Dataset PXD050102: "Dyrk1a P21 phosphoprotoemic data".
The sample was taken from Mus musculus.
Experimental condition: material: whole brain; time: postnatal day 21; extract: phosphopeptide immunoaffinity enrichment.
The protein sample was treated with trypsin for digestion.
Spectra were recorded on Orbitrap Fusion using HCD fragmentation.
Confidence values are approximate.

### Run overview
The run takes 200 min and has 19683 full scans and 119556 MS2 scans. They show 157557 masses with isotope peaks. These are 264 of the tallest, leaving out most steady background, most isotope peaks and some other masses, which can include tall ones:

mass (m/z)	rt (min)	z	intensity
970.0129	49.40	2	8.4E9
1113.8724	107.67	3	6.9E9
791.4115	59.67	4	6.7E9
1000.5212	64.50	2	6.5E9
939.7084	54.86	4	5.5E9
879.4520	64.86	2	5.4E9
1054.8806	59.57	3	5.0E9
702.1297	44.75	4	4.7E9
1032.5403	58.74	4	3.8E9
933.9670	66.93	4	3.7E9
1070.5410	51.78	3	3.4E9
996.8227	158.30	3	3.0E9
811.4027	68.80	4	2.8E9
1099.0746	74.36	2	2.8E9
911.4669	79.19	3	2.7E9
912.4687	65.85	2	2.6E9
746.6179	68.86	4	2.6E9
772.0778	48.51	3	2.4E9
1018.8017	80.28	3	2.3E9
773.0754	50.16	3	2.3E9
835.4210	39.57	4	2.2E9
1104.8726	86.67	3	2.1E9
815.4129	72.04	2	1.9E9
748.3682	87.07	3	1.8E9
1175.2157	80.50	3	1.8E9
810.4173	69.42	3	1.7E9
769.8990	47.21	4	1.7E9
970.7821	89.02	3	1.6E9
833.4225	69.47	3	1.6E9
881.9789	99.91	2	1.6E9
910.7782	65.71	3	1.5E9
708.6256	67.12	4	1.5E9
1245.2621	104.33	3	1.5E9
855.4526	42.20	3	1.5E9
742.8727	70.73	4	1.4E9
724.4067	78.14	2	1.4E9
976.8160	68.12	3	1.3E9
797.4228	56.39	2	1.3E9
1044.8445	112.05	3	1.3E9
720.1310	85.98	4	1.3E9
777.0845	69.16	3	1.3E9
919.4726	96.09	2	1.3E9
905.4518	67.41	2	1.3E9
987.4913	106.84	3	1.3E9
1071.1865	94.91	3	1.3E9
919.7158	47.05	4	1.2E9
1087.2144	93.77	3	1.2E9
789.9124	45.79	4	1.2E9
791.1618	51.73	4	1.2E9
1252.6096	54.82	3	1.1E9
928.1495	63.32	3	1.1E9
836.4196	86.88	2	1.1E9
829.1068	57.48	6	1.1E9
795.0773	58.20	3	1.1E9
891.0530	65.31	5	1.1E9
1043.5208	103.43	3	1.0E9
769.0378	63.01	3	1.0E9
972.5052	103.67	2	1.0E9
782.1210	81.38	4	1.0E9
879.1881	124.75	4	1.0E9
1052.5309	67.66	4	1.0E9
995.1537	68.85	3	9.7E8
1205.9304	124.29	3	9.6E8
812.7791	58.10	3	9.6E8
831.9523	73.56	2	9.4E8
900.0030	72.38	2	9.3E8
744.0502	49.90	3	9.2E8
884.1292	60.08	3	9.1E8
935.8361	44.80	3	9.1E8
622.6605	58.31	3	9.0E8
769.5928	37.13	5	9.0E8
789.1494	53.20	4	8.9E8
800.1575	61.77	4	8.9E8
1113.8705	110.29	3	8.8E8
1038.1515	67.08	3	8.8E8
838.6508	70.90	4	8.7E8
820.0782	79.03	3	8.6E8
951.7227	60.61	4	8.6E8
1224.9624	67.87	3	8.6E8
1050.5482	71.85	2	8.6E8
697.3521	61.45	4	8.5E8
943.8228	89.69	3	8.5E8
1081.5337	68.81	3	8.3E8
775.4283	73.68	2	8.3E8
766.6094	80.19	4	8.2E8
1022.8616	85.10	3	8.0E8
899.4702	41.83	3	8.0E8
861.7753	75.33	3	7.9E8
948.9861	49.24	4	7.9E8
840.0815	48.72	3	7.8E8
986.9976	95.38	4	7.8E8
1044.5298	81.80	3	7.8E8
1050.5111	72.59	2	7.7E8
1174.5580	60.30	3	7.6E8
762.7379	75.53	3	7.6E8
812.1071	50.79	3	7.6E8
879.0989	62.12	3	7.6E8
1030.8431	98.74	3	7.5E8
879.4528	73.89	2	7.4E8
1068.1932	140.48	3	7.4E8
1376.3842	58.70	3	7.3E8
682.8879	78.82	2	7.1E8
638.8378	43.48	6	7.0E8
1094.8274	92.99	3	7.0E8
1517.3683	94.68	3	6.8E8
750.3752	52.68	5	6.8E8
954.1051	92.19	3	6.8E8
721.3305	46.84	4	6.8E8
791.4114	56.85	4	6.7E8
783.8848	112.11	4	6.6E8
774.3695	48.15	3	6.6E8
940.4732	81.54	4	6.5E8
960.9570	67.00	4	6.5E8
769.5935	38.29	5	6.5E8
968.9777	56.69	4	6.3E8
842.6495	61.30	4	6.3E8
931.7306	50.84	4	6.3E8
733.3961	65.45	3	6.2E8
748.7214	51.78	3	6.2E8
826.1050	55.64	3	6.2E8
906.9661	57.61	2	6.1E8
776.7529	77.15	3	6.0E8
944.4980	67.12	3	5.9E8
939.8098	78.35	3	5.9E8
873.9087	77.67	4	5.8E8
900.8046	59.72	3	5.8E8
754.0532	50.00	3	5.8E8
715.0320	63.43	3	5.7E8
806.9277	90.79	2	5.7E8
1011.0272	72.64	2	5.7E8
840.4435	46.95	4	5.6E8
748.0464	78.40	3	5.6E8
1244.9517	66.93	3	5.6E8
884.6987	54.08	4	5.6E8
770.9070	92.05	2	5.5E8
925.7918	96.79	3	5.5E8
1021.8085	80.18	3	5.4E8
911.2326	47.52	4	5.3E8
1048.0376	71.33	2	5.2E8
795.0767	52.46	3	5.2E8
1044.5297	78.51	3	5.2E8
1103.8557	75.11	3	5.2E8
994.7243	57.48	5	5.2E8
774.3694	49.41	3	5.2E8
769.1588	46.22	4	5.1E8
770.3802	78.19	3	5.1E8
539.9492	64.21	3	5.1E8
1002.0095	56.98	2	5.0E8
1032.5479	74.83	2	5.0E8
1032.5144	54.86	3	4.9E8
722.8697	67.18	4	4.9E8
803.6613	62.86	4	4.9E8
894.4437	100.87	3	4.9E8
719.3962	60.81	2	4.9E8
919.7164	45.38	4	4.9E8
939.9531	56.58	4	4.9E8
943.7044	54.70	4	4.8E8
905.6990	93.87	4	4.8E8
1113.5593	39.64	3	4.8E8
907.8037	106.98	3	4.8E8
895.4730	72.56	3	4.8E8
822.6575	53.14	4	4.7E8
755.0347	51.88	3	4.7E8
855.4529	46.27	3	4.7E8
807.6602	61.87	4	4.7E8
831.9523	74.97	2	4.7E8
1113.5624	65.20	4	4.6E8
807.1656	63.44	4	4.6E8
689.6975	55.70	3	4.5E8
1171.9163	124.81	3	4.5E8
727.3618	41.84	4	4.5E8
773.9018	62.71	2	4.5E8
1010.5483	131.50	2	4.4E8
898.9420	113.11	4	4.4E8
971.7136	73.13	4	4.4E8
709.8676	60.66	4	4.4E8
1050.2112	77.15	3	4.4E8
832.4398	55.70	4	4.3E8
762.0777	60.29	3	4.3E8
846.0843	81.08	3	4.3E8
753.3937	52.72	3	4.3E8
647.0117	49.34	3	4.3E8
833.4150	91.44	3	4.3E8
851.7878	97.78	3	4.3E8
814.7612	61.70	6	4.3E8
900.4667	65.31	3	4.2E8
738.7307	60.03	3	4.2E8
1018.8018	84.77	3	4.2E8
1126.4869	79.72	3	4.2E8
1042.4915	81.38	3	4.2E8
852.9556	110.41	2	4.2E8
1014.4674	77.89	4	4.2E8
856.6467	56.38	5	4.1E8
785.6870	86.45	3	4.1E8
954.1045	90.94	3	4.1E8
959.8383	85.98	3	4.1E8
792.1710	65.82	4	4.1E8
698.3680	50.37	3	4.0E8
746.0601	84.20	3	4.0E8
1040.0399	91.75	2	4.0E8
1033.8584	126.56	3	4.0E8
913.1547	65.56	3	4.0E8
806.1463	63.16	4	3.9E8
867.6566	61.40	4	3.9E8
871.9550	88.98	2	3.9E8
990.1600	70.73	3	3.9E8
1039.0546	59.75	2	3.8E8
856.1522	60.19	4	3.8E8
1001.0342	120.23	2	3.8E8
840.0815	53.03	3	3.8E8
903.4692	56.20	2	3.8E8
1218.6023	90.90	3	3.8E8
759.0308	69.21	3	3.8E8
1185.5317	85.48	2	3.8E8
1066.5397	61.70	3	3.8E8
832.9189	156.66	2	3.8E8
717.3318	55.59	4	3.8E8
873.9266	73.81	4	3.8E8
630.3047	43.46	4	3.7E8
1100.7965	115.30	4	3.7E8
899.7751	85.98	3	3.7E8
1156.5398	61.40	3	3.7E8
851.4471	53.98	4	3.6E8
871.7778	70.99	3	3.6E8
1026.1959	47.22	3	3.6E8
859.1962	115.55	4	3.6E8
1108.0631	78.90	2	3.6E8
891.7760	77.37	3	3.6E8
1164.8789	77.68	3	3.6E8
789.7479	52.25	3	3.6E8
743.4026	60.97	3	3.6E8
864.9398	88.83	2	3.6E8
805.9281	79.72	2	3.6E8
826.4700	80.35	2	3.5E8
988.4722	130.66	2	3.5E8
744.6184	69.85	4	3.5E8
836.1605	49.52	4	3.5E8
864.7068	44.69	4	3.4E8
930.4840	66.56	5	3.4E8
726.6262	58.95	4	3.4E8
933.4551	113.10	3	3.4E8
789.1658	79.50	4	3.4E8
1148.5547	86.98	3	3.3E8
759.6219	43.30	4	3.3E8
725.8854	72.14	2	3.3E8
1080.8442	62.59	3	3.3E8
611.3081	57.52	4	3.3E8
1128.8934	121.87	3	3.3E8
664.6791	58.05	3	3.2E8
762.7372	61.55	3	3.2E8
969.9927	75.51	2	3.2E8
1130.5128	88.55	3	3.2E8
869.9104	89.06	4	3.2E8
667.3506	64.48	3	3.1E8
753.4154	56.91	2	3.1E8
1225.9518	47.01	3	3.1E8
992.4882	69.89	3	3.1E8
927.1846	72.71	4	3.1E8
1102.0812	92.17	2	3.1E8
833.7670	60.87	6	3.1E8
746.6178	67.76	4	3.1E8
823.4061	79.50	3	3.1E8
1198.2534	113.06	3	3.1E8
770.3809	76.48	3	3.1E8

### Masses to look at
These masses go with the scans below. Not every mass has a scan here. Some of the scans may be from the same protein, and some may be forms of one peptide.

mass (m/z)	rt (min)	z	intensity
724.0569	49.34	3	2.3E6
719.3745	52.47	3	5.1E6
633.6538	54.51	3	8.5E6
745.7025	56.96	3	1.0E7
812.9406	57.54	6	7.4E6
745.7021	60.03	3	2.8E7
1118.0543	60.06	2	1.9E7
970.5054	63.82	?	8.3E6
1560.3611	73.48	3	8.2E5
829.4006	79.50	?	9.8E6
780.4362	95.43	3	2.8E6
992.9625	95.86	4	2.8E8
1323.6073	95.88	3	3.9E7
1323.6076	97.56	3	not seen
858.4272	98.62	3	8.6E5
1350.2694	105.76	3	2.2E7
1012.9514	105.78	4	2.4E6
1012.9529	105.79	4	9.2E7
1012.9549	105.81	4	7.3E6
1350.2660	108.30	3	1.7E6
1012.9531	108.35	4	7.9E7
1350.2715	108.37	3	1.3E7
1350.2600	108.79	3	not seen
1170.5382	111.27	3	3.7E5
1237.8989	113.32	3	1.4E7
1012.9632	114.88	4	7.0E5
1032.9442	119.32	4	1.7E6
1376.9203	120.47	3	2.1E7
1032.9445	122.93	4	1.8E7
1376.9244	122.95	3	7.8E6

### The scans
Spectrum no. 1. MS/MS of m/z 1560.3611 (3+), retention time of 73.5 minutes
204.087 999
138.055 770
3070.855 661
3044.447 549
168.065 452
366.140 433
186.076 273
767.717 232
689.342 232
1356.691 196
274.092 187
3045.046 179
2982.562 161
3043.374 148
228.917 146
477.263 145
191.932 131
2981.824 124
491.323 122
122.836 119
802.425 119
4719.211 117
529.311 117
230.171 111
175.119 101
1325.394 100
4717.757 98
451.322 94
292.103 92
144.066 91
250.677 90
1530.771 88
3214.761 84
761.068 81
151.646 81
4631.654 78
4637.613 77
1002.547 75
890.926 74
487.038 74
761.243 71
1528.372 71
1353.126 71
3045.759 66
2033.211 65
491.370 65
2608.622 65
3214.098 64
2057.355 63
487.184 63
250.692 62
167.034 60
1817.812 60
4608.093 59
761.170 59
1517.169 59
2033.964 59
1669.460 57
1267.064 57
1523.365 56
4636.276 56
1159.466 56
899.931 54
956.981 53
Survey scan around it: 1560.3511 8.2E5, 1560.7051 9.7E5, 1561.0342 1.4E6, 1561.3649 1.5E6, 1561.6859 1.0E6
Annotated peaks: [(175.119, "y1 +R"), (529.311, "y5"), (689.342, "y6 +C[Carbamidomethyl]"), (802.425, "y7 +I"), (1002.547, "y9 +TV"), (1356.691, "y12 +PQE"), (1530.771, "y14 +SS"), (477.263, "b2 +[TMTpro]-GD"), (899.931, "b12-98(2+)")]
Rank 1: [TMTpro]-GDK[TMTpro]GESGTS[Phospho]C[Carbamidomethyl]NDLSTSSC[Carbamidomethyl]DSQSEASSPQETVIC[Carbamidomethyl]GPVTR (unlikely) / [TMTpro]-GDK[TMTpro]GES[Phospho]GTSC[Carbamidomethyl]NDLSTSSC[Carbamidomethyl]DSQSEASSPQETVIC[Carbamidomethyl]GPVTR (unlikely) / [TMTpro]-GDK[TMTpro]GESGT[Phospho]SC[Carbamidomethyl]NDLSTSSC[Carbamidomethyl]DSQSEASSPQETVIC[Carbamidomethyl]GPVTR (unlikely)
Same sequence; the site is what is uncertain.
From: BTB/POZ domain-containing protein KCTD16 (Kctd16, Q5DTY9), if the peptide is right

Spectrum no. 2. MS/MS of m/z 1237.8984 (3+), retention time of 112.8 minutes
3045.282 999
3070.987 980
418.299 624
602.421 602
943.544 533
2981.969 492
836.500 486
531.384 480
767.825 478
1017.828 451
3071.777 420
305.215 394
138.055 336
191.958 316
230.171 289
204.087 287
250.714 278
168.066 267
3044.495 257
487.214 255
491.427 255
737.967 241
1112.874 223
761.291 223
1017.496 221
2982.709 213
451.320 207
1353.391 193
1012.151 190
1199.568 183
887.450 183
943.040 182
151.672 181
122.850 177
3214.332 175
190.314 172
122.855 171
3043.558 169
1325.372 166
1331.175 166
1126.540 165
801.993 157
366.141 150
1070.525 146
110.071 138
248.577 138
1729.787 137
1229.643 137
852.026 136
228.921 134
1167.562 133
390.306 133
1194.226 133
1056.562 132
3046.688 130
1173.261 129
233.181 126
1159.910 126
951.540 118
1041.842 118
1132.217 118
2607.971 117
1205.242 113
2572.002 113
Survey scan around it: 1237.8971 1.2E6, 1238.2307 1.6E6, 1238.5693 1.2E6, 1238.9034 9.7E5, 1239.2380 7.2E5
Annotated peaks: [(418.299, "b1 +[TMTpro]-L"), (531.384, "b2 +L"), (602.421, "b3 +A"), (943.544, "b6 +PED"), (737.967, "b8(2+) +VK[TMTpro]"), (801.993, "b9(2+) +Q"), (836.500, "b10-98(2+)"), (390.306, "a1"), (1205.242, "prec-98(3+)"), (110.071, "immonium H"), (305.215, "cleaved tag")]
Rank 1: [TMTpro]-LLAPEDVK[TMTpro]QS[Phospho]PDEFC[Carbamidomethyl]HSDFEDASQGSD (possible) / [TMTpro]-LLAPEDVK[TMTpro]QSPDEFC[Carbamidomethyl]HSDFEDAS[Phospho]QGSD (unlikely) / [TMTpro]-LLAPEDVK[TMTpro]QSPDEFC[Carbamidomethyl]HS[Phospho]DFEDASQGSD (unlikely) / [TMTpro]-LLAPEDVK[TMTpro]QSPDEFC[Carbamidomethyl]HSDFEDASQGS[Phospho]D (unlikely)
Same sequence; the site is what is uncertain.
From: BTB/POZ domain-containing protein KCTD16 (Kctd16, Q5DTY9)

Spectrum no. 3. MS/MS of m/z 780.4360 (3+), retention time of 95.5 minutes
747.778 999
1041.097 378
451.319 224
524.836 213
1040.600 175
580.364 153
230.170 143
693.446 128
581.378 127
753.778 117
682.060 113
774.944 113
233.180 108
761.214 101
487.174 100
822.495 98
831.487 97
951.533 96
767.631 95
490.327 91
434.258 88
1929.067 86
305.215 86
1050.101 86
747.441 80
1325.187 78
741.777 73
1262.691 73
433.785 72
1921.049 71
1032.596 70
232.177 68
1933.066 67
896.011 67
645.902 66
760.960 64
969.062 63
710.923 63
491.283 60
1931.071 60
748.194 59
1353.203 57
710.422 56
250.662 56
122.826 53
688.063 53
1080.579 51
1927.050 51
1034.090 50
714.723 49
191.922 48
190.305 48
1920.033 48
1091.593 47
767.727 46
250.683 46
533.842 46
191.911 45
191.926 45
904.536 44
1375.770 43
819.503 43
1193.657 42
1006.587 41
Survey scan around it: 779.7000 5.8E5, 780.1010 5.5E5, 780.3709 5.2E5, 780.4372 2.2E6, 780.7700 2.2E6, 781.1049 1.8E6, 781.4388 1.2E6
Annotated peaks: [(451.319, "y1 +K[TMTpro]"), (580.364, "y2 +E"), (693.446, "y3 +L"), (822.495, "y4 +E"), (951.533, "y5 +E"), (1080.579, "y6 +E"), (1193.657, "y7 +I"), (434.258, "b1 +[TMTpro]-E"), (433.785, "b2(2+) +K[TMTpro]"), (490.327, "b3(2+) +L"), (1262.691, "y8-98"), (1375.770, "y9-98"), (904.536, "y10-98(2+)"), (524.836, "b4-98(2+)"), (581.378, "b5-98(2+)"), (645.902, "b6-98(2+)"), (710.422, "b7-98(2+)"), (774.944, "b8-98(2+)"), (831.487, "b9-98(2+)"), (896.011, "b10-98(2+)"), (747.778, "prec-98(3+)"), (305.215, "cleaved tag"), (710.923, "b7-98(2+) M+1")]
Rank 1: [TMTpro]-EK[TMTpro]LS[Phospho]IEEELEK[TMTpro] (confident)
From: BTB/POZ domain-containing protein KCTD16 (Kctd16, Q5DTY9)

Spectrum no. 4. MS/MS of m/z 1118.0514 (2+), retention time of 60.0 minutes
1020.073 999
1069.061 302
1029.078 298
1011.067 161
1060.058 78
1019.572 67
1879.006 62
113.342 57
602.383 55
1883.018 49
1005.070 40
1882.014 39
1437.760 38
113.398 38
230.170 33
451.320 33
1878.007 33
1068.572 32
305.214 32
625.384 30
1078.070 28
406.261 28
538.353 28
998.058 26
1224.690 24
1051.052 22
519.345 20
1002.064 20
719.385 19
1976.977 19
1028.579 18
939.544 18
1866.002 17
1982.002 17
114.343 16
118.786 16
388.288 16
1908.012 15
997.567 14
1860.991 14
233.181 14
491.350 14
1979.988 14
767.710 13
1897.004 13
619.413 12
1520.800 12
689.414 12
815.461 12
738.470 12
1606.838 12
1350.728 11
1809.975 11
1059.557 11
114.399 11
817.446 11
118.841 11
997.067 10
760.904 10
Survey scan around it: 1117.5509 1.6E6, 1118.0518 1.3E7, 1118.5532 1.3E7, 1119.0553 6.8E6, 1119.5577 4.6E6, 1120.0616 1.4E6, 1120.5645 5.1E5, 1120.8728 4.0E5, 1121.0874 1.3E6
Annotated peaks: [(451.320, "y1 +K[TMTpro]"), (538.353, "y2 +S"), (625.384, "y3 +S"), (738.470, "y4 +I"), (939.544, "y6 +SN"), (1224.690, "y8 +RE"), (406.261, "b1 +[TMTpro]-T"), (519.345, "b2 +L"), (1350.728, "y10-98"), (1437.760, "y11-98"), (719.385, "y11-98(2+)"), (602.383, "b3-98"), (689.414, "b4-98"), (491.350, "a2"), (1069.061, "prec-98(2+)"), (305.214, "cleaved tag")]
Rank 1: [TMTpro]-TLT[Phospho]SGS[Phospho]RESNISSK[TMTpro] (probable)
From: BTB/POZ domain-containing protein KCTD16 (Kctd16, Q5DTY9)

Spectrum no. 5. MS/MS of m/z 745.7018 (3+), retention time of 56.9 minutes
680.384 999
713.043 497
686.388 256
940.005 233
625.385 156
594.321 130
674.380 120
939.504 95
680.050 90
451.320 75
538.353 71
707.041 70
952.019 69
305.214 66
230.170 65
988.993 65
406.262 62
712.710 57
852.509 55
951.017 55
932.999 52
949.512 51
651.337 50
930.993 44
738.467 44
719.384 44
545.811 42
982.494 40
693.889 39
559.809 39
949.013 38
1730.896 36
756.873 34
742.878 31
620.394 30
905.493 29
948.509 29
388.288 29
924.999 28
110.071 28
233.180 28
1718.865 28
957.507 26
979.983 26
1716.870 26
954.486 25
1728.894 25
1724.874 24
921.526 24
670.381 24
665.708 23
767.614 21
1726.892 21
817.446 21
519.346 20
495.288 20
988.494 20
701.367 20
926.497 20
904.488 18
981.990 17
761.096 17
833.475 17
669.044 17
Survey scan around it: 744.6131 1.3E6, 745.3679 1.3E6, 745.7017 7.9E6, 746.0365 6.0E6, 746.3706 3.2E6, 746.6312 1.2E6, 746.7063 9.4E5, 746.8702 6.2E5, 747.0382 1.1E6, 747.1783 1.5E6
Annotated peaks: [(451.320, "y1 +K[TMTpro]"), (538.353, "y2 +S"), (625.385, "y3 +S"), (738.467, "y4 +I"), (852.509, "y5 +N"), (406.262, "b1 +[TMTpro]-T"), (519.346, "b2 +L"), (620.394, "b3 +T"), (921.526, "y6-98"), (833.475, "b6-98"), (495.288, "b7-98(2+)"), (559.809, "b8-98(2+)"), (756.873, "b11-98(2+)"), (713.043, "prec-98(3+)"), (305.214, "cleaved tag")]
Rank 1: [TMTpro]-TLTS[Phospho]GSRES[Phospho]NISSK[TMTpro] (possible) / [TMTpro]-TLTSGS[Phospho]RES[Phospho]NISSK[TMTpro] (unlikely) / [TMTpro]-TLT[Phospho]SGSRES[Phospho]NISSK[TMTpro] (unlikely)
Same sequence; the site is what is uncertain.
From: BTB/POZ domain-containing protein KCTD16 (Kctd16, Q5DTY9)

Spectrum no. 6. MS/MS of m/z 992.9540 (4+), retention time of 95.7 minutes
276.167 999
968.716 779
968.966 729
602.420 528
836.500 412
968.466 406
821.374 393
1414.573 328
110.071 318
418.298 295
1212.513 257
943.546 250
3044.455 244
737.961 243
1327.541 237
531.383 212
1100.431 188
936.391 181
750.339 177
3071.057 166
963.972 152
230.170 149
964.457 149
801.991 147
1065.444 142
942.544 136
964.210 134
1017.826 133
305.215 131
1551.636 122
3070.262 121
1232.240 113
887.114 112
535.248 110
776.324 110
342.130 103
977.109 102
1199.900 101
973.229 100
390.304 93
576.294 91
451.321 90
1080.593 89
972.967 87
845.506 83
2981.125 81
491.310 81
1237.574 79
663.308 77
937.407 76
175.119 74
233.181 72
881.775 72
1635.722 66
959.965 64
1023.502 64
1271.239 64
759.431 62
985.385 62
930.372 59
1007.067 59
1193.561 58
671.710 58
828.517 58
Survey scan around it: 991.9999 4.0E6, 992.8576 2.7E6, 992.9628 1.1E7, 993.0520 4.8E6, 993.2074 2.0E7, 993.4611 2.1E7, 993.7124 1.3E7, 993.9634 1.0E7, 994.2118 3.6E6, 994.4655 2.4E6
Annotated peaks: [(175.119, "y1 +R"), (276.167, "y2 +T"), (535.248, "y5 +GSD"), (663.308, "y6 +Q"), (750.339, "y7 +S"), (821.374, "y8 +A"), (1065.444, "y10 +ED"), (1212.513, "y11 +F"), (1327.541, "y12 +D"), (1414.573, "y13 +S"), (1551.636, "y14 +H"), (776.324, "y14(2+)"), (1100.431, "y19(2+)"), (418.298, "b1 +[TMTpro]-L"), (531.383, "b2 +L"), (602.420, "b3 +A"), (828.517, "b5 +PE"), (943.546, "b6 +D"), (737.961, "b8(2+) +VK[TMTpro]"), (801.991, "b9(2+) +Q"), (985.385, "y17-18(2+)"), (836.500, "b10-98(2+)"), (942.544, "b12-98(2+)"), (1007.067, "b13-98(2+)"), (1080.593, "b14-98(2+)"), (390.304, "a1"), (968.466, "prec-98(4+)"), (342.130, "int PED"), (110.071, "immonium H"), (305.215, "cleaved tag"), (968.716, "prec-98(4+) M+1"), (968.966, "prec-98(4+) M+2")]
Rank 1: [TMTpro]-LLAPEDVK[TMTpro]QS[Phospho]PDEFC[Carbamidomethyl]HSDFEDASQGSDTR (confident)
From: BTB/POZ domain-containing protein KCTD16 (Kctd16, Q5DTY9)

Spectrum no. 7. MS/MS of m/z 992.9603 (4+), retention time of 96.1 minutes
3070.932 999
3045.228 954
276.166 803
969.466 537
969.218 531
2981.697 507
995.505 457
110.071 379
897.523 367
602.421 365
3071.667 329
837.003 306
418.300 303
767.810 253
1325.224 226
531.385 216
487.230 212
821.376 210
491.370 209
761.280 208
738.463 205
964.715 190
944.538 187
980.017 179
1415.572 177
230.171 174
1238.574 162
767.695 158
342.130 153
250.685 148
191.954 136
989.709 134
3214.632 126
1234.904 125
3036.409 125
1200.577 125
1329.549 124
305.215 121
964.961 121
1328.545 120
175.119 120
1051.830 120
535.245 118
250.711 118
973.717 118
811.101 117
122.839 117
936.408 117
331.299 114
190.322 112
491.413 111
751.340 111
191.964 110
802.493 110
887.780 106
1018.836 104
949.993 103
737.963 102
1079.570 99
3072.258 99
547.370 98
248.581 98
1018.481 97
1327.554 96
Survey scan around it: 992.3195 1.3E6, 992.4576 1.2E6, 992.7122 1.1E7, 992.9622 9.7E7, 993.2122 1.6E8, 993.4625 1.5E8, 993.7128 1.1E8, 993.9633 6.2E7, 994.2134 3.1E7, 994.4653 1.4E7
Same precursor as scan 6 and at about the same time. Shared peaks include that scan's b2, b3, b8(2+), y1, y2, y5, y8 and y12.
Annotated peaks: [(175.119, "y1 +R"), (276.166, "y2 +T"), (535.245, "y5 +GSD"), (821.376, "y8 +ASQ"), (936.408, "y9 +D"), (1327.554, "y12 +DFE"), (418.300, "b1 +[TMTpro]-L"), (531.385, "b2 +L"), (602.421, "b3 +A"), (737.963, "b8(2+)"), (767.810, "y14-17(2+)"), (342.130, "int PED"), (110.071, "immonium H"), (305.215, "cleaved tag")]
Rank 1: [TMTpro]-LLAPEDVK[TMTpro]QS[Phospho]PDEFC[Carbamidomethyl]HSDFEDASQGSDTR (possible) / [TMTpro]-LLAPEDVK[TMTpro]QSPDEFC[Carbamidomethyl]HS[Phospho]DFEDASQGSDTR (unlikely)
Same sequence; the site is what is uncertain.
From: BTB/POZ domain-containing protein KCTD16 (Kctd16, Q5DTY9)

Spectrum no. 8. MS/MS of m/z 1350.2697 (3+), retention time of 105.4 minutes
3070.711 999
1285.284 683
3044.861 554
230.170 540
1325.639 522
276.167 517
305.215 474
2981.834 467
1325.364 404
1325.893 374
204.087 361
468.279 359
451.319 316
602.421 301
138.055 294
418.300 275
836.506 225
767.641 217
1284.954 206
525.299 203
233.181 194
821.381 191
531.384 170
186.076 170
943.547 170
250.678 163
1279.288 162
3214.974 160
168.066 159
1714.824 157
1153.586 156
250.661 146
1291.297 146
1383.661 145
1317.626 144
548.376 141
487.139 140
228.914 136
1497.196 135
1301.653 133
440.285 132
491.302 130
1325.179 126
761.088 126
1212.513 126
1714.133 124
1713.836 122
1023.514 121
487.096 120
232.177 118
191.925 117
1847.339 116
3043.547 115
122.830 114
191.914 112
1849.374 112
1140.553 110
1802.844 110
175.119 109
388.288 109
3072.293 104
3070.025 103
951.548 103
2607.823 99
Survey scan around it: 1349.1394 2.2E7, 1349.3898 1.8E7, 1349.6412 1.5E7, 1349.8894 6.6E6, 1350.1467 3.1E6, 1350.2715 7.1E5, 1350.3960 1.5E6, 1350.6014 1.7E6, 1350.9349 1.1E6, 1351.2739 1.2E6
Against scan 6, this peptide measures about 80.00 Da heavier. The peaks in common include scan 6's b1, b2, b3, b6, y1, y2, y8 and y11.
Annotated peaks: [(175.119, "y1 +R"), (276.167, "y2 +T"), (821.381, "y8"), (1212.513, "y11 +FED"), (418.300, "b1 +[TMTpro]-L"), (531.384, "b2 +L"), (602.421, "b3 +A"), (943.547, "b6 +PED"), (836.506, "b10-98(2+)"), (305.215, "cleaved tag")]
Rank 1: [TMTpro]-LLAPEDVK[TMTpro]QS[Phospho]PDEFC[Carbamidomethyl]HS[Phospho]DFEDASQGSDTR (probable)
From: BTB/POZ domain-containing protein KCTD16 (Kctd16, Q5DTY9)

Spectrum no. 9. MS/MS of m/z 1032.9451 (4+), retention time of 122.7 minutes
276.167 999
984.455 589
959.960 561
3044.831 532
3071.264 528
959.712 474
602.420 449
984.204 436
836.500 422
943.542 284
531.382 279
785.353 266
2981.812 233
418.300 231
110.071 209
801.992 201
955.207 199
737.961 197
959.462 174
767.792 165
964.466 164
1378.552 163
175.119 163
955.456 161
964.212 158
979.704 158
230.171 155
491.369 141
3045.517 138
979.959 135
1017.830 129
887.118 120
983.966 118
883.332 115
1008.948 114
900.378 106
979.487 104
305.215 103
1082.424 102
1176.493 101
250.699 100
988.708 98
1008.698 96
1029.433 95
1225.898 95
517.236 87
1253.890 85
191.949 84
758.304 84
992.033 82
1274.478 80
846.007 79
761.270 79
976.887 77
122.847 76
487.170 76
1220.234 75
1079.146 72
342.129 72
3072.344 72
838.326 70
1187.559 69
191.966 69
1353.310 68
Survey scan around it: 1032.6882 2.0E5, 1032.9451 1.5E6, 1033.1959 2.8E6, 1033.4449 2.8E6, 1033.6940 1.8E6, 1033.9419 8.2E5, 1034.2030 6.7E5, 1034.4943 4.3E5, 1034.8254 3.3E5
Compared with scan 8, the neutral mass is about 79.96 Da heavier. The peaks in common include scan 8's b1, b2, b3, b6, y1 and y2.
Annotated peaks: [(175.119, "y1 +R"), (276.167, "y2 +T"), (418.300, "b1 +[TMTpro]-L"), (531.382, "b2 +L"), (602.420, "b3 +A"), (943.542, "b6 +PED"), (737.961, "b8(2+) +VK[TMTpro]"), (801.992, "b9(2+) +Q"), (517.236, "y5-98"), (883.332, "y8-98"), (1274.478, "y11-98"), (836.500, "b10-98(2+)"), (342.129, "int PED"), (110.071, "immonium H"), (305.215, "cleaved tag")]
Rank 1: [TMTpro]-LLAPEDVK[TMTpro]QS[Phospho]PDEFC[Carbamidomethyl]HSDFEDAS[Phospho]QGS[Phospho]DTR (likely) / [TMTpro]-LLAPEDVK[TMTpro]QSPDEFC[Carbamidomethyl]HS[Phospho]DFEDAS[Phospho]QGS[Phospho]DTR (unlikely)
Same sequence; the site is what is uncertain.
From: BTB/POZ domain-containing protein KCTD16 (Kctd16, Q5DTY9)

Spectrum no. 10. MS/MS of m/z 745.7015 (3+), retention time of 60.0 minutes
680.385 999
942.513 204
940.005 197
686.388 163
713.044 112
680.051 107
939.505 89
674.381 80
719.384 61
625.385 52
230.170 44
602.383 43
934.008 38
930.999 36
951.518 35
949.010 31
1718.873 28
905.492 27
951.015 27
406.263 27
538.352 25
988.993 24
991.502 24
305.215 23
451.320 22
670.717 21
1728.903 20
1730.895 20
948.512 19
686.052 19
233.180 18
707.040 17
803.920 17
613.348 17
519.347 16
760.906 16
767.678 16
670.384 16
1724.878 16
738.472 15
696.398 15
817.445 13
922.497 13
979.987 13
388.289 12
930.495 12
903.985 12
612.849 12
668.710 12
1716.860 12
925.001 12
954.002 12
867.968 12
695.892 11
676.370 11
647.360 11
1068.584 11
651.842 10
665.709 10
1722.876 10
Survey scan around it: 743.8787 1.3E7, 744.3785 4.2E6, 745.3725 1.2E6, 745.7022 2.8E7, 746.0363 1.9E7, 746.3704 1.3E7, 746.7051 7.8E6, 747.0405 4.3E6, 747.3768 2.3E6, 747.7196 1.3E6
The same neutral mass as scan 4, at another charge and at about the same time. Shared peaks include that scan's b1, b2, y1, y2, y3 and y4.
Annotated peaks: [(451.320, "y1 +K[TMTpro]"), (538.352, "y2 +S"), (625.385, "y3 +S"), (738.472, "y4 +I"), (1068.584, "y7 +ESN"), (612.849, "y8(2+) +R"), (406.263, "b1 +[TMTpro]-T"), (519.347, "b2 +L"), (647.360, "y9-98(2+)"), (719.384, "y11-98(2+)"), (602.383, "b3-98"), (713.044, "prec-98(3+)"), (305.215, "cleaved tag"), (613.348, "y8(2+) M+1")]
Rank 1: [TMTpro]-TLT[Phospho]SGS[Phospho]RESNISSK[TMTpro] (likely) / [TMTpro]-TLT[Phospho]S[Phospho]GSRESNISSK[TMTpro] (unlikely)
Same sequence; the site is what is uncertain.
From: BTB/POZ domain-containing protein KCTD16 (Kctd16, Q5DTY9)

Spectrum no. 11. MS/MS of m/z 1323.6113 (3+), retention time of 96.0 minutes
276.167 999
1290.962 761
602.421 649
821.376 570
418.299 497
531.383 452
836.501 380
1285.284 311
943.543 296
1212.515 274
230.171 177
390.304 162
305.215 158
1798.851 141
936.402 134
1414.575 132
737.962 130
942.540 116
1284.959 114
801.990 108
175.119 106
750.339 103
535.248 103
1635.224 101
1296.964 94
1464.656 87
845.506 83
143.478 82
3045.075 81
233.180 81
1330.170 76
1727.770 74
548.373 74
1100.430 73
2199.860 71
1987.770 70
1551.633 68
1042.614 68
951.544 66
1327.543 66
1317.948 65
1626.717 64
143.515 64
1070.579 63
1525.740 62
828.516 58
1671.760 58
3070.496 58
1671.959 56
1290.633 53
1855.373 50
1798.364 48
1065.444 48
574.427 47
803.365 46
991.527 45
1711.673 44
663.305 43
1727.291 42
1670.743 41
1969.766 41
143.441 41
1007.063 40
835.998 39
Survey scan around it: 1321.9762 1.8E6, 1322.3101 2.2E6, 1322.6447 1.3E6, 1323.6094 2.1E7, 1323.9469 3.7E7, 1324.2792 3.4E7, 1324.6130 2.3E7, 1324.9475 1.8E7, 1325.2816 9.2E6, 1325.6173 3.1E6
Same neutral mass as scan 6, at another charge and at about the same time. Shared peaks include scan 6's y7, y8, y10, y11, y12, y13, y14 and y19(2+).
Annotated peaks: [(175.119, "y1 +R"), (276.167, "y2 +T"), (535.248, "y5 +GSD"), (663.305, "y6 +Q"), (750.339, "y7 +S"), (821.376, "y8 +A"), (936.402, "y9 +D"), (1065.444, "y10 +E"), (1212.515, "y11 +F"), (1327.543, "y12 +D"), (1414.575, "y13 +S"), (1551.633, "y14 +H"), (1711.673, "y15 +C[Carbamidomethyl]"), (1987.770, "y17 +EF"), (2199.860, "y19 +PD"), (1100.430, "y19(2+)"), (418.299, "b1 +[TMTpro]-L"), (531.383, "b2 +L"), (602.421, "b3 +A"), (828.516, "b5 +PE"), (943.543, "b6 +D"), (1042.614, "b7 +V"), (737.962, "b8(2+) +K[TMTpro]"), (801.990, "b9(2+) +Q"), (991.527, "b12(2+) +S[Phospho]PD"), (803.365, "y8-18"), (1969.766, "y17-18"), (1464.656, "y23-98(2+)"), (1635.224, "y26-98(2+)"), (1670.743, "y27-98(2+)"), (1727.291, "y28-98(2+)"), (836.501, "b10-98(2+)"), (942.540, "b12-98(2+)"), (1007.063, "b13-98(2+)"), (1330.170, "b18-98(2+)"), (1525.740, "b21-98(2+)"), (390.304, "a1"), (574.427, "a3"), (1290.962, "prec-98(3+)"), (1317.948, "prec-17(3+)"), (305.215, "cleaved tag")]
Rank 1: [TMTpro]-LLAPEDVK[TMTpro]QS[Phospho]PDEFC[Carbamidomethyl]HSDFEDASQGSDTR (confident)
From: BTB/POZ domain-containing protein KCTD16 (Kctd16, Q5DTY9)

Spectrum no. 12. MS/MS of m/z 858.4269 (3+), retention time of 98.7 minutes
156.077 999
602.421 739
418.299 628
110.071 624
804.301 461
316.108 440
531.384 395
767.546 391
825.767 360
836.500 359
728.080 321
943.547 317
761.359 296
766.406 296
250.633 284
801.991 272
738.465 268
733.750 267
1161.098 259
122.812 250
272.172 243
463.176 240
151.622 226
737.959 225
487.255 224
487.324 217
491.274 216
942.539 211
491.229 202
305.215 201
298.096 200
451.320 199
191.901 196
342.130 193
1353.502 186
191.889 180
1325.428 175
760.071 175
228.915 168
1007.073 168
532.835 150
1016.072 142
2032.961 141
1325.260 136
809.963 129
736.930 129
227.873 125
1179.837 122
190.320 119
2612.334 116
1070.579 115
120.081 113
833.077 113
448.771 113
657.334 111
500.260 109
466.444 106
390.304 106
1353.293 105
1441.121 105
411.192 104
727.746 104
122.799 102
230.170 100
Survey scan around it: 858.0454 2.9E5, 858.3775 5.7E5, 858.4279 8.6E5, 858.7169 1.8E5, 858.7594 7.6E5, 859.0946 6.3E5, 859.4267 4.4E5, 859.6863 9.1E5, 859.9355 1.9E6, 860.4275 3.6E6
Against scan 6, the neutral mass is about 1395.53 Da lighter. The peaks in common include scan 6's b1, b2, b3, b6, b8(2+) and b9(2+).
Annotated peaks: [(156.077, "y1 +H"), (316.108, "y2 +C[Carbamidomethyl]"), (463.176, "y3 +F"), (804.301, "y6 +PDE"), (418.299, "b1 +[TMTpro]-L"), (531.384, "b2 +L"), (602.421, "b3 +A"), (943.547, "b6 +PED"), (737.959, "b8(2+) +VK[TMTpro]"), (801.991, "b9(2+) +Q"), (298.096, "y2-18"), (836.500, "b10-98(2+)"), (942.539, "b12-98(2+)"), (390.304, "a1"), (825.767, "prec-98(3+)"), (342.130, "int PED"), (110.071, "immonium H"), (120.081, "immonium F"), (305.215, "cleaved tag"), (738.465, "b8(2+) M+1")]
Rank 1: [TMTpro]-LLAPEDVK[TMTpro]QS[Phospho]PDEFC[Carbamidomethyl]H (confident)
From: BTB/POZ domain-containing protein KCTD16 (Kctd16, Q5DTY9)

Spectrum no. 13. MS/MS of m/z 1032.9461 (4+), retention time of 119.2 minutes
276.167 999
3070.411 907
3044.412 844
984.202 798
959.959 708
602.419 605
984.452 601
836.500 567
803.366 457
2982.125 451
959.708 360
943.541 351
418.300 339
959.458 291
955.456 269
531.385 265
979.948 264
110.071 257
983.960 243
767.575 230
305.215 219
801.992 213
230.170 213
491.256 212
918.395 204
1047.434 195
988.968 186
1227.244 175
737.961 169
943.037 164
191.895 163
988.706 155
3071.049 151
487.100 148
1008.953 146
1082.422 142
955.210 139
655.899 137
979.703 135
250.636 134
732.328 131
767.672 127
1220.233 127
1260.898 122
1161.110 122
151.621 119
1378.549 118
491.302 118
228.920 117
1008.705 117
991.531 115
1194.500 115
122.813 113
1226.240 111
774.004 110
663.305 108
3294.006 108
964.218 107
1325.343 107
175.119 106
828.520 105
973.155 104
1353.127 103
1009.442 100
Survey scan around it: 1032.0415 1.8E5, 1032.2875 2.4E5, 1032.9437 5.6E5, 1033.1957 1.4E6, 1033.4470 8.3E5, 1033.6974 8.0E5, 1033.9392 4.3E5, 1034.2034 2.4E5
Relative to scan 8, the neutral mass is about 79.97 Da heavier. Recurring here: that scan's b1, b2, b3, b6, y1 and y2.
Annotated peaks: [(175.119, "y1 +R"), (276.167, "y2 +T"), (663.305, "y6"), (418.300, "b1 +[TMTpro]-L"), (531.385, "b2 +L"), (602.419, "b3 +A"), (828.520, "b5 +PE"), (943.541, "b6 +D"), (737.961, "b8(2+) +VK[TMTpro]"), (801.992, "b9(2+) +Q"), (991.531, "b12(2+) +S[Phospho]PD"), (732.328, "y7-98"), (803.366, "y8-98"), (918.395, "y9-98"), (1047.434, "y10-98"), (1194.500, "y11-98"), (836.500, "b10-98(2+)"), (1353.127, "b17-17(2+)"), (110.071, "immonium H"), (305.215, "cleaved tag")]
Rank 1: [TMTpro]-LLAPEDVK[TMTpro]QS[Phospho]PDEFC[Carbamidomethyl]HS[Phospho]DFEDAS[Phospho]QGSDTR (probable)
From: BTB/POZ domain-containing protein KCTD16 (Kctd16, Q5DTY9)

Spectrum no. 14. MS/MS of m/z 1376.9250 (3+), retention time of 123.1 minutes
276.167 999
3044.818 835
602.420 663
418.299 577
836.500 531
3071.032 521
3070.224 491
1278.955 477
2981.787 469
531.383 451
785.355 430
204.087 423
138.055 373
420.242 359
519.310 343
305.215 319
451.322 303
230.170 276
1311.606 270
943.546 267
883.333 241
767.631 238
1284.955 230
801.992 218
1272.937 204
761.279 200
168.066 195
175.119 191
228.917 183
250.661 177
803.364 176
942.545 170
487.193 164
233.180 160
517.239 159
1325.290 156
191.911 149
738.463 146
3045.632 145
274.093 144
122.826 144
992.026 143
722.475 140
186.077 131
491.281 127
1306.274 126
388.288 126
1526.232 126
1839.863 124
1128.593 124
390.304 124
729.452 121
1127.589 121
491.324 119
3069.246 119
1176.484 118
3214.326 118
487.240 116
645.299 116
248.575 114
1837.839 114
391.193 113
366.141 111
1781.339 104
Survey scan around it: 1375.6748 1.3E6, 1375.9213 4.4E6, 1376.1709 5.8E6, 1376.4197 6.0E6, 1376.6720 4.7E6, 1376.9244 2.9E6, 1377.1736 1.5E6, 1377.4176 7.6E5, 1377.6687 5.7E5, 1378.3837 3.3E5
The same neutral mass as scan 13, at another charge, but 4 min later. A modification may sit on another residue here, which would move the fragments between the two sites. Shared peaks include that scan's b1, b2, b3, b6, b9(2+), y1 and y2.
Annotated peaks: [(175.119, "y1 +R"), (276.167, "y2 +T"), (391.193, "y3 +D"), (418.299, "b1 +[TMTpro]-L"), (531.383, "b2 +L"), (602.420, "b3 +A"), (943.546, "b6 +PED"), (801.992, "b9(2+) +VK[TMTpro]Q"), (517.239, "y5-98"), (645.299, "y6-98"), (803.364, "y8-98"), (883.333, "y8-18"), (729.452, "b8-17(2+)"), (836.500, "b10-98(2+)"), (942.545, "b12-98(2+)"), (390.304, "a1"), (305.215, "cleaved tag")]
Rank 1: [TMTpro]-LLAPEDVK[TMTpro]QS[Phospho]PDEFC[Carbamidomethyl]HS[Phospho]DFEDASQGS[Phospho]DTR (likely) / [TMTpro]-LLAPEDVK[TMTpro]QS[Phospho]PDEFC[Carbamidomethyl]HSDFEDAS[Phospho]QGS[Phospho]DTR (unlikely)
Same sequence; the site is what is uncertain.
From: BTB/POZ domain-containing protein KCTD16 (Kctd16, Q5DTY9)

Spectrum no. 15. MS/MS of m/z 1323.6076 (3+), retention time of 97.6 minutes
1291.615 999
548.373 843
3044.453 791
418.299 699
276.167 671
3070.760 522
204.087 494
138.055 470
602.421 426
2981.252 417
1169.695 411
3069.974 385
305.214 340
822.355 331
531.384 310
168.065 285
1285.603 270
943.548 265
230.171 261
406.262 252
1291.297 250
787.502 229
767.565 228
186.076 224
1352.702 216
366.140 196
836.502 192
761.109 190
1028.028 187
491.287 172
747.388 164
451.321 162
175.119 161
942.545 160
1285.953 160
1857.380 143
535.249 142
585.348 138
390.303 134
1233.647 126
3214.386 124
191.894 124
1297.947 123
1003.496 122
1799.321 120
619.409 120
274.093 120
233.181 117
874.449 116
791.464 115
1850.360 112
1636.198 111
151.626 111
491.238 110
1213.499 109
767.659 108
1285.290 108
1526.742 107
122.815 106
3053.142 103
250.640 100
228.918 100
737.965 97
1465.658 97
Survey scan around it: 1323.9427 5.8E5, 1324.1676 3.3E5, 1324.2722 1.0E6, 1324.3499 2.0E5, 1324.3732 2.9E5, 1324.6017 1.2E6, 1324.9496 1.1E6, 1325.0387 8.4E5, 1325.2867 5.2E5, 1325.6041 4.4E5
Same precursor as scan 11, but 2 min later. Recurring here: scan 11's b1, b2, b3, b6, b8(2+), y1, y2 and y5.
Annotated peaks: [(175.119, "y1 +R"), (276.167, "y2 +T"), (535.249, "y5 +GSD"), (418.299, "b1 +[TMTpro]-L"), (531.384, "b2 +L"), (602.421, "b3 +A"), (943.548, "b6 +PED"), (737.965, "b8(2+) +VK[TMTpro]"), (836.502, "b10-98(2+)"), (942.545, "b12-98(2+)"), (390.303, "a1"), (305.214, "cleaved tag")]
Rank 1: [TMTpro]-LLAPEDVK[TMTpro]QS[Phospho]PDEFC[Carbamidomethyl]HSDFEDASQGSDTR (probable)
From: BTB/POZ domain-containing protein KCTD16 (Kctd16, Q5DTY9)

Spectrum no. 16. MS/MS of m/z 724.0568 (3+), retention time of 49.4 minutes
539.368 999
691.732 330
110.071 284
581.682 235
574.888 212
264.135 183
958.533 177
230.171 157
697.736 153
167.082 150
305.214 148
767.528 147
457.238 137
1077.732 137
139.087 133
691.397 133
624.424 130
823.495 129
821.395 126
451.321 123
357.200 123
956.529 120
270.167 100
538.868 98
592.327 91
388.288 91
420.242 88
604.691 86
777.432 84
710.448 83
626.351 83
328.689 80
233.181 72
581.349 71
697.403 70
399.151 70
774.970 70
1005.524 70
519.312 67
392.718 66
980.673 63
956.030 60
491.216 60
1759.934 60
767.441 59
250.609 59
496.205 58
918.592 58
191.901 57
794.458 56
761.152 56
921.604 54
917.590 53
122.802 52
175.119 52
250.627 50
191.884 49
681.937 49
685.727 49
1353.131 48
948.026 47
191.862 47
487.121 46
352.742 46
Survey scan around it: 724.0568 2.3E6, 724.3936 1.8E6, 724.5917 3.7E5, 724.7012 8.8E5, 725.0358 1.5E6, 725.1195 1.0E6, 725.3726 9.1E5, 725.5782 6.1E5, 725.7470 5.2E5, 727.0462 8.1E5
Annotated peaks: [(451.321, "y1 +K[TMTpro]"), (420.242, "b1 +[TMTpro]-D"), (592.327, "b3 +TA"), (821.395, "b5 +ND"), (1005.524, "b7 +LA"), (691.397, "prec-98(3+)"), (305.214, "cleaved tag")]
Rank 1: [TMTpro]-DTANDLAK[TMTpro]DS[Phospho]K[TMTpro] (possible)
From: BTB/POZ domain-containing protein KCTD16 (Kctd16, Q5DTY9), if the peptide is right

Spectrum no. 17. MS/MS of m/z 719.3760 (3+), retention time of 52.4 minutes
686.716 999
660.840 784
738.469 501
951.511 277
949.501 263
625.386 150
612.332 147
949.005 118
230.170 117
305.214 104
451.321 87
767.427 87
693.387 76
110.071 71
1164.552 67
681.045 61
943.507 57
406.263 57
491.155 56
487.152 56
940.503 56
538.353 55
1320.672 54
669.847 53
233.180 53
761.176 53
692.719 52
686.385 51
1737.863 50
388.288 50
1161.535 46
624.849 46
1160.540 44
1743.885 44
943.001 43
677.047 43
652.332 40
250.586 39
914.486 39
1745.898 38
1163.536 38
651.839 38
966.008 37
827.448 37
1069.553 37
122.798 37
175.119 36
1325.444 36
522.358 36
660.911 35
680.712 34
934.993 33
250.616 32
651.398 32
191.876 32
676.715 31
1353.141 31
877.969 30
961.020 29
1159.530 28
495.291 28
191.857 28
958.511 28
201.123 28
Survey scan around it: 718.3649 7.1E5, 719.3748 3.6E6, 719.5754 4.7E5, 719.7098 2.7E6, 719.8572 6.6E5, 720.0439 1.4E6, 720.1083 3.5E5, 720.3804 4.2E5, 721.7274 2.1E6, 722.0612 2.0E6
Relative to scan 4, the neutral mass is about 78.98 Da lighter. The peaks in common include that scan's b1, y1, y2, y3 and y4.
Annotated peaks: [(451.321, "y1 +K[TMTpro]"), (538.353, "y2 +S"), (625.386, "y3 +S"), (738.469, "y4 +I"), (406.263, "b1 +[TMTpro]-T"), (495.291, "b7-18(2+)"), (1320.672, "b10-98"), (660.840, "b10-98(2+)"), (686.716, "prec-98(3+)"), (201.123, "int IS"), (305.214, "cleaved tag")]
Rank 1: [TMTpro]-TLTSGSRES[Phospho]N[Deamidated]ISSK[TMTpro] (possible)
From: BTB/POZ domain-containing protein KCTD16 (Kctd16, Q5DTY9), if the peptide is right

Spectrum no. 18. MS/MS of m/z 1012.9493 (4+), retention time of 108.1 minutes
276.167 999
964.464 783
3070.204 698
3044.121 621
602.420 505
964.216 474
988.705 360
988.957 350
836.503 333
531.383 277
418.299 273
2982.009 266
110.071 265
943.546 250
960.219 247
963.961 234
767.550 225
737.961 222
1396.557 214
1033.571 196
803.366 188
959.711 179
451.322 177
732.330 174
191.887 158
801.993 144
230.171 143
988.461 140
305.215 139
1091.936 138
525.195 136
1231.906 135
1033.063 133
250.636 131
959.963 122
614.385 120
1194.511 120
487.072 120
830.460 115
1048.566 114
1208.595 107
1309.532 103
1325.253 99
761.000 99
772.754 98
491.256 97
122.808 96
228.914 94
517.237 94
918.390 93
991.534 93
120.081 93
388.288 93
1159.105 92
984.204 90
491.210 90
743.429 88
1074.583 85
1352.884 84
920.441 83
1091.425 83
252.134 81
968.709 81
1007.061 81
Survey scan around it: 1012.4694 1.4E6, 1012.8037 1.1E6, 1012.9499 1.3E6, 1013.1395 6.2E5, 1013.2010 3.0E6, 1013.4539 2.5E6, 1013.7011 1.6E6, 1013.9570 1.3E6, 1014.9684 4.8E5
The same neutral mass as scan 8, in a different charge state, but 3 min later. A modification may sit on another residue here, which would move the fragments between the two sites. Recurring here: that scan's b1, b2, b3, b6 and y2.
Annotated peaks: [(276.167, "y2 +TR"), (418.299, "b1 +[TMTpro]-L"), (531.383, "b2 +L"), (602.420, "b3 +A"), (943.546, "b6 +PED"), (737.961, "b8(2+) +VK[TMTpro]"), (801.993, "b9(2+) +Q"), (991.534, "b12(2+) +S[Phospho]PD"), (517.237, "y5-98"), (732.330, "y7-98"), (803.366, "y8-98"), (918.390, "y9-98"), (1194.511, "y11-98"), (1309.532, "y12-98"), (1396.557, "y13-98"), (1091.425, "y19-98(2+)"), (836.503, "b10-98(2+)"), (1007.061, "b13-98(2+)"), (988.461, "prec-98(4+)"), (110.071, "immonium H"), (120.081, "immonium F"), (305.215, "cleaved tag"), (988.705, "prec-98(4+) M+1"), (988.957, "prec-98(4+) M+2"), (1091.936, "y19-98(2+) M+1")]
Rank 1: [TMTpro]-LLAPEDVK[TMTpro]QS[Phospho]PDEFC[Carbamidomethyl]HSDFEDASQGS[Phospho]DTR (probable) / [TMTpro]-LLAPEDVK[TMTpro]QS[Phospho]PDEFC[Carbamidomethyl]HSDFEDAS[Phospho]QGSDTR (unlikely)
Same sequence; the site is what is uncertain.
From: BTB/POZ domain-containing protein KCTD16 (Kctd16, Q5DTY9)

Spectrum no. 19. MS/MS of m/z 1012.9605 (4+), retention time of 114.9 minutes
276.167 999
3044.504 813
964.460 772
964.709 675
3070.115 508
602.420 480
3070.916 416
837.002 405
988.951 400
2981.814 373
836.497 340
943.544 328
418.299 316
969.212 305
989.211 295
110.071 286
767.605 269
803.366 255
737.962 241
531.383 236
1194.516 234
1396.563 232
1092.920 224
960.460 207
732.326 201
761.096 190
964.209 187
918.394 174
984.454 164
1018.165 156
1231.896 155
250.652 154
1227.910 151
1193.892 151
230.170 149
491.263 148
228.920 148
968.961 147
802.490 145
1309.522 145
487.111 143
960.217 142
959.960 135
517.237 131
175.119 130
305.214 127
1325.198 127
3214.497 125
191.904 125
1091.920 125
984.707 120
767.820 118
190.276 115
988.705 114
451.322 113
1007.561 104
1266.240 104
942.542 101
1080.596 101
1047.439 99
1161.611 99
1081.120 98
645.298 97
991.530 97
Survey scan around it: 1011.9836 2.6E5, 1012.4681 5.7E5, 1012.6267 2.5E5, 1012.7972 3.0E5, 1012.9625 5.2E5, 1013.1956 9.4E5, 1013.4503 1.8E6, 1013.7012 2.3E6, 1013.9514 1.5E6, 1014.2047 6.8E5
Same neutral mass as scan 8, at another charge, but 10 min later. A modification may sit on another residue here, which would move the fragments between the two sites. The peaks in common include scan 8's b1, b2, b3, b6, y1 and y2.
Annotated peaks: [(175.119, "y1 +R"), (276.167, "y2 +T"), (418.299, "b1 +[TMTpro]-L"), (531.383, "b2 +L"), (602.420, "b3 +A"), (943.544, "b6 +PED"), (737.962, "b8(2+) +VK[TMTpro]"), (991.530, "b12(2+)"), (517.237, "y5-98"), (645.298, "y6-98"), (732.326, "y7-98"), (803.366, "y8-98"), (918.394, "y9-98"), (1047.439, "y10-98"), (1309.522, "y12-98"), (1396.563, "y13-98"), (836.497, "b10-98(2+)"), (942.542, "b12-98(2+)"), (1080.596, "b14-98(2+)"), (110.071, "immonium H"), (305.214, "cleaved tag"), (837.002, "b10-98(2+) M+1")]
Rank 1: [TMTpro]-LLAPEDVK[TMTpro]QS[Phospho]PDEFC[Carbamidomethyl]HSDFEDASQGS[Phospho]DTR (probable)
From: BTB/POZ domain-containing protein KCTD16 (Kctd16, Q5DTY9)

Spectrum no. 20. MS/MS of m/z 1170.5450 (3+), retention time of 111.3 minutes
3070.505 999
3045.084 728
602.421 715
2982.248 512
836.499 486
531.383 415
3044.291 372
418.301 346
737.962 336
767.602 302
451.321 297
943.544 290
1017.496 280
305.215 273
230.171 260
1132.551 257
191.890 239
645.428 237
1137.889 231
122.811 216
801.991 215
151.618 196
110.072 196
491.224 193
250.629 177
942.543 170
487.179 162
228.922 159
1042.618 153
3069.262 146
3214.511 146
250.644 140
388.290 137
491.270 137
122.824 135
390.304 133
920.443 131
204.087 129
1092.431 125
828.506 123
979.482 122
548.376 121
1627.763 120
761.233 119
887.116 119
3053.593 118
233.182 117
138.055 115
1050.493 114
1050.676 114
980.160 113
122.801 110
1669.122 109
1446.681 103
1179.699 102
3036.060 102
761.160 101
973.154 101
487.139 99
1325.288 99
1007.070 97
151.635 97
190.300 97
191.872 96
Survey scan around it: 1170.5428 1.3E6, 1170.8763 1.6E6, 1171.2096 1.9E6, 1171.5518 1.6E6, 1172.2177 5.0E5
Against scan 6, this peptide measures about 459.17 Da lighter. Shared peaks include that scan's b1, b2, b3, b6, b8(2+) and b9(2+).
Annotated peaks: [(1092.431, "y10"), (418.301, "b1 +[TMTpro]-L"), (531.383, "b2 +L"), (602.421, "b3 +A"), (943.544, "b6 +PED"), (1042.618, "b7 +V"), (737.962, "b8(2+) +K[TMTpro]"), (801.991, "b9(2+) +Q"), (836.499, "b10-98(2+)"), (942.543, "b12-98(2+)"), (1007.070, "b13-98(2+)"), (390.304, "a1"), (1137.889, "prec-98(3+)"), (110.072, "immonium H"), (305.215, "cleaved tag")]
Rank 1: [TMTpro]-LLAPEDVK[TMTpro]QS[Phospho]PDEFC[Carbamidomethyl]HSDFEDASQG (confident)
From: BTB/POZ domain-containing protein KCTD16 (Kctd16, Q5DTY9)

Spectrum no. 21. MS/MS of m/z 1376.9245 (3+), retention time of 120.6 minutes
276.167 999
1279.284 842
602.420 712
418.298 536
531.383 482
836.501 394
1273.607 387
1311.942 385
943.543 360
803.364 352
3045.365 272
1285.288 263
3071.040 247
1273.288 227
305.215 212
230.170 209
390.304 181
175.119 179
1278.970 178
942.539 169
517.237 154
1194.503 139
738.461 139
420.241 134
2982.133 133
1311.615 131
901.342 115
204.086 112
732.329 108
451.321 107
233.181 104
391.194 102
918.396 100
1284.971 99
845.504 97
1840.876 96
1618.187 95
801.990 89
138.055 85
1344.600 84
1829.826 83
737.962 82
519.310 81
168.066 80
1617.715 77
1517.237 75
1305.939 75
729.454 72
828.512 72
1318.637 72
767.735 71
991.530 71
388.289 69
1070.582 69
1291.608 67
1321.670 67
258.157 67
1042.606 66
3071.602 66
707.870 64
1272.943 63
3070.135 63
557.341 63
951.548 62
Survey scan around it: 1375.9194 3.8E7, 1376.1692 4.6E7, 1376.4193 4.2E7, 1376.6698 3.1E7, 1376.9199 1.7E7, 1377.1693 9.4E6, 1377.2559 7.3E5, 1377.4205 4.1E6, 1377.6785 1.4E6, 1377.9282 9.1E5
The same neutral mass as scan 13, at another charge. A modification may sit on another residue here, which would move the fragments between the two sites. Recurring here: scan 13's b3, b5, b6, b8(2+), b9(2+), b12(2+), y1 and y2.
Annotated peaks: [(175.119, "y1 +R"), (276.167, "y2 +T"), (391.194, "y3 +D"), (901.342, "y8"), (418.298, "b1 +[TMTpro]-L"), (531.383, "b2 +L"), (602.420, "b3 +A"), (828.512, "b5 +PE"), (943.543, "b6 +D"), (1042.606, "b7 +V"), (737.962, "b8(2+) +K[TMTpro]"), (801.990, "b9(2+) +Q"), (991.530, "b12(2+) +S[Phospho]PD"), (258.157, "y2-18"), (517.237, "y5-98"), (732.329, "y7-98"), (803.364, "y8-98"), (918.396, "y9-98"), (1194.503, "y11-98"), (3070.135, "y22-17"), (729.454, "b8-17(2+)"), (836.501, "b10-98(2+)"), (942.539, "b12-98(2+)"), (390.304, "a1"), (305.215, "cleaved tag"), (738.461, "b8(2+) M+1")]
Rank 1: [TMTpro]-LLAPEDVK[TMTpro]QS[Phospho]PDEFC[Carbamidomethyl]HS[Phospho]DFEDASQGS[Phospho]DTR (probable)
From: BTB/POZ domain-containing protein KCTD16 (Kctd16, Q5DTY9)

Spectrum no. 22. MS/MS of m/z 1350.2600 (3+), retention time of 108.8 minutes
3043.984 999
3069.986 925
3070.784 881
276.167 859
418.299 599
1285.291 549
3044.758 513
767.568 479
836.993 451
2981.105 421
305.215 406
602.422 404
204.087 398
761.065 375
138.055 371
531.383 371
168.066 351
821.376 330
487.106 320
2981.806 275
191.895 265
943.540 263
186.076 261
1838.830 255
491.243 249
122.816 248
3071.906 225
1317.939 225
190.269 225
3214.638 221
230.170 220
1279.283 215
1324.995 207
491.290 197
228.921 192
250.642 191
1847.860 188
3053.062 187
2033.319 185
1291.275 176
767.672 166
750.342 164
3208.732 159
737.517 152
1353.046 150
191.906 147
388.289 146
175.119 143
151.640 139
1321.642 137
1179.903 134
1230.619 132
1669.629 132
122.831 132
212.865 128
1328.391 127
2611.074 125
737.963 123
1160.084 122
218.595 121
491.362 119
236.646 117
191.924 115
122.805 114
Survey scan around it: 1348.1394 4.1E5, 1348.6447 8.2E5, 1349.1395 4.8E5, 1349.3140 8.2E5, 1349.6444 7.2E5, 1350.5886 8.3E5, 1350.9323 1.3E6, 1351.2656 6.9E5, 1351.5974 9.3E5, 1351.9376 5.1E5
Same neutral mass as scan 18, at another charge. A modification may sit on another residue here, which would move the fragments between the two sites. Recurring here: that scan's b1, b2, b3, b6, b8(2+) and y2.
Annotated peaks: [(175.119, "y1 +R"), (276.167, "y2 +T"), (750.342, "y7"), (821.376, "y8 +A"), (418.299, "b1 +[TMTpro]-L"), (531.383, "b2 +L"), (602.422, "b3 +A"), (943.540, "b6 +PED"), (737.963, "b8(2+) +VK[TMTpro]"), (305.215, "cleaved tag")]
Rank 1: [TMTpro]-LLAPEDVK[TMTpro]QS[Phospho]PDEFC[Carbamidomethyl]HS[Phospho]DFEDASQGSDTR (probable)
From: BTB/POZ domain-containing protein KCTD16 (Kctd16, Q5DTY9)

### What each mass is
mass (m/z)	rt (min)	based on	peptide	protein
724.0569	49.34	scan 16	[TMTpro]-DTANDLAK[TMTpro]DS[Phospho]K[TMTpro] (uncertain)	Kctd16, if the peptide is right
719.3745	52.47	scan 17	[TMTpro]-TLTSGSRES[Phospho]N[Deamidated]ISSK[TMTpro] (uncertain)	Kctd16, if the peptide is right
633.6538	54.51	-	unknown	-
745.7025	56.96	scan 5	[TMTpro]-TLTS[Phospho]GSRES[Phospho]NISSK[TMTpro] (site uncertain)	Kctd16
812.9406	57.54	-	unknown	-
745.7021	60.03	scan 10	[TMTpro]-TLT[Phospho]SGS[Phospho]RESNISSK[TMTpro] (site uncertain)	Kctd16
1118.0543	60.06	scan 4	[TMTpro]-TLT[Phospho]SGS[Phospho]RESNISSK[TMTpro]	Kctd16
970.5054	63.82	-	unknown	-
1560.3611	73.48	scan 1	[TMTpro]-GDK[TMTpro]GESGTS[Phospho]C[Carbamidomethyl]NDLSTSSC[Carbamidomethyl]DSQSEASSPQETVIC[Carbamidomethyl]GPVTR (only a guess)	Kctd16, if the peptide is right
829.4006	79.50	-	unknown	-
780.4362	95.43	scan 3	[TMTpro]-EK[TMTpro]LS[Phospho]IEEELEK[TMTpro]	Kctd16
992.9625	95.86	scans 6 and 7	[TMTpro]-LLAPEDVK[TMTpro]QS[Phospho]PDEFC[Carbamidomethyl]HSDFEDASQGSDTR	Kctd16
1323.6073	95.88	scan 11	[TMTpro]-LLAPEDVK[TMTpro]QS[Phospho]PDEFC[Carbamidomethyl]HSDFEDASQGSDTR	Kctd16
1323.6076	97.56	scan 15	[TMTpro]-LLAPEDVK[TMTpro]QS[Phospho]PDEFC[Carbamidomethyl]HSDFEDASQGSDTR	Kctd16
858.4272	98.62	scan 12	[TMTpro]-LLAPEDVK[TMTpro]QS[Phospho]PDEFC[Carbamidomethyl]H	Kctd16
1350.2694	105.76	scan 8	[TMTpro]-LLAPEDVK[TMTpro]QS[Phospho]PDEFC[Carbamidomethyl]HS[Phospho]DFEDASQGSDTR	Kctd16
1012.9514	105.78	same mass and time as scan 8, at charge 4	[TMTpro]-LLAPEDVK[TMTpro]QS[Phospho]PDEFC[Carbamidomethyl]HS[Phospho]DFEDASQGSDTR	Kctd16
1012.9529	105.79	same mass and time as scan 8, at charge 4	[TMTpro]-LLAPEDVK[TMTpro]QS[Phospho]PDEFC[Carbamidomethyl]HS[Phospho]DFEDASQGSDTR	Kctd16
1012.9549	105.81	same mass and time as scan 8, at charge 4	[TMTpro]-LLAPEDVK[TMTpro]QS[Phospho]PDEFC[Carbamidomethyl]HS[Phospho]DFEDASQGSDTR	Kctd16
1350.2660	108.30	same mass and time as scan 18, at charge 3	[TMTpro]-LLAPEDVK[TMTpro]QS[Phospho]PDEFC[Carbamidomethyl]HSDFEDASQGS[Phospho]DTR (site uncertain)	Kctd16
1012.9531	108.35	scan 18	[TMTpro]-LLAPEDVK[TMTpro]QS[Phospho]PDEFC[Carbamidomethyl]HSDFEDASQGS[Phospho]DTR (site uncertain)	Kctd16
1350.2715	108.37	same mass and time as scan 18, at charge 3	[TMTpro]-LLAPEDVK[TMTpro]QS[Phospho]PDEFC[Carbamidomethyl]HSDFEDASQGS[Phospho]DTR (site uncertain)	Kctd16
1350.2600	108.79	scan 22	[TMTpro]-LLAPEDVK[TMTpro]QS[Phospho]PDEFC[Carbamidomethyl]HS[Phospho]DFEDASQGSDTR	Kctd16
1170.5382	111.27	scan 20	[TMTpro]-LLAPEDVK[TMTpro]QS[Phospho]PDEFC[Carbamidomethyl]HSDFEDASQG	Kctd16
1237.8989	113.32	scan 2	[TMTpro]-LLAPEDVK[TMTpro]QS[Phospho]PDEFC[Carbamidomethyl]HSDFEDASQGSD (site uncertain)	Kctd16
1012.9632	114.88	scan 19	[TMTpro]-LLAPEDVK[TMTpro]QS[Phospho]PDEFC[Carbamidomethyl]HSDFEDASQGS[Phospho]DTR	Kctd16
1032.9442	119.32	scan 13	[TMTpro]-LLAPEDVK[TMTpro]QS[Phospho]PDEFC[Carbamidomethyl]HS[Phospho]DFEDAS[Phospho]QGSDTR	Kctd16
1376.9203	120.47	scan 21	[TMTpro]-LLAPEDVK[TMTpro]QS[Phospho]PDEFC[Carbamidomethyl]HS[Phospho]DFEDASQGS[Phospho]DTR	Kctd16
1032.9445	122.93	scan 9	[TMTpro]-LLAPEDVK[TMTpro]QS[Phospho]PDEFC[Carbamidomethyl]HSDFEDAS[Phospho]QGS[Phospho]DTR (site uncertain)	Kctd16
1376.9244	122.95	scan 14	[TMTpro]-LLAPEDVK[TMTpro]QS[Phospho]PDEFC[Carbamidomethyl]HS[Phospho]DFEDASQGS[Phospho]DTR (site uncertain)	Kctd16

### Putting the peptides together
- Scans 2, 3, 4, 5, 6, 7, 8, 9, 10, 11, 12, 13, 14, 15, 18, 19, 20, 21 and 22: 6 peptides of BTB/POZ domain-containing protein KCTD16 (Kctd16, Q5DTY9). These scans cover residues 121-149, 367-380 and 386-396 of its 427 residues. Scans 1, 16 and 17 may belong here too.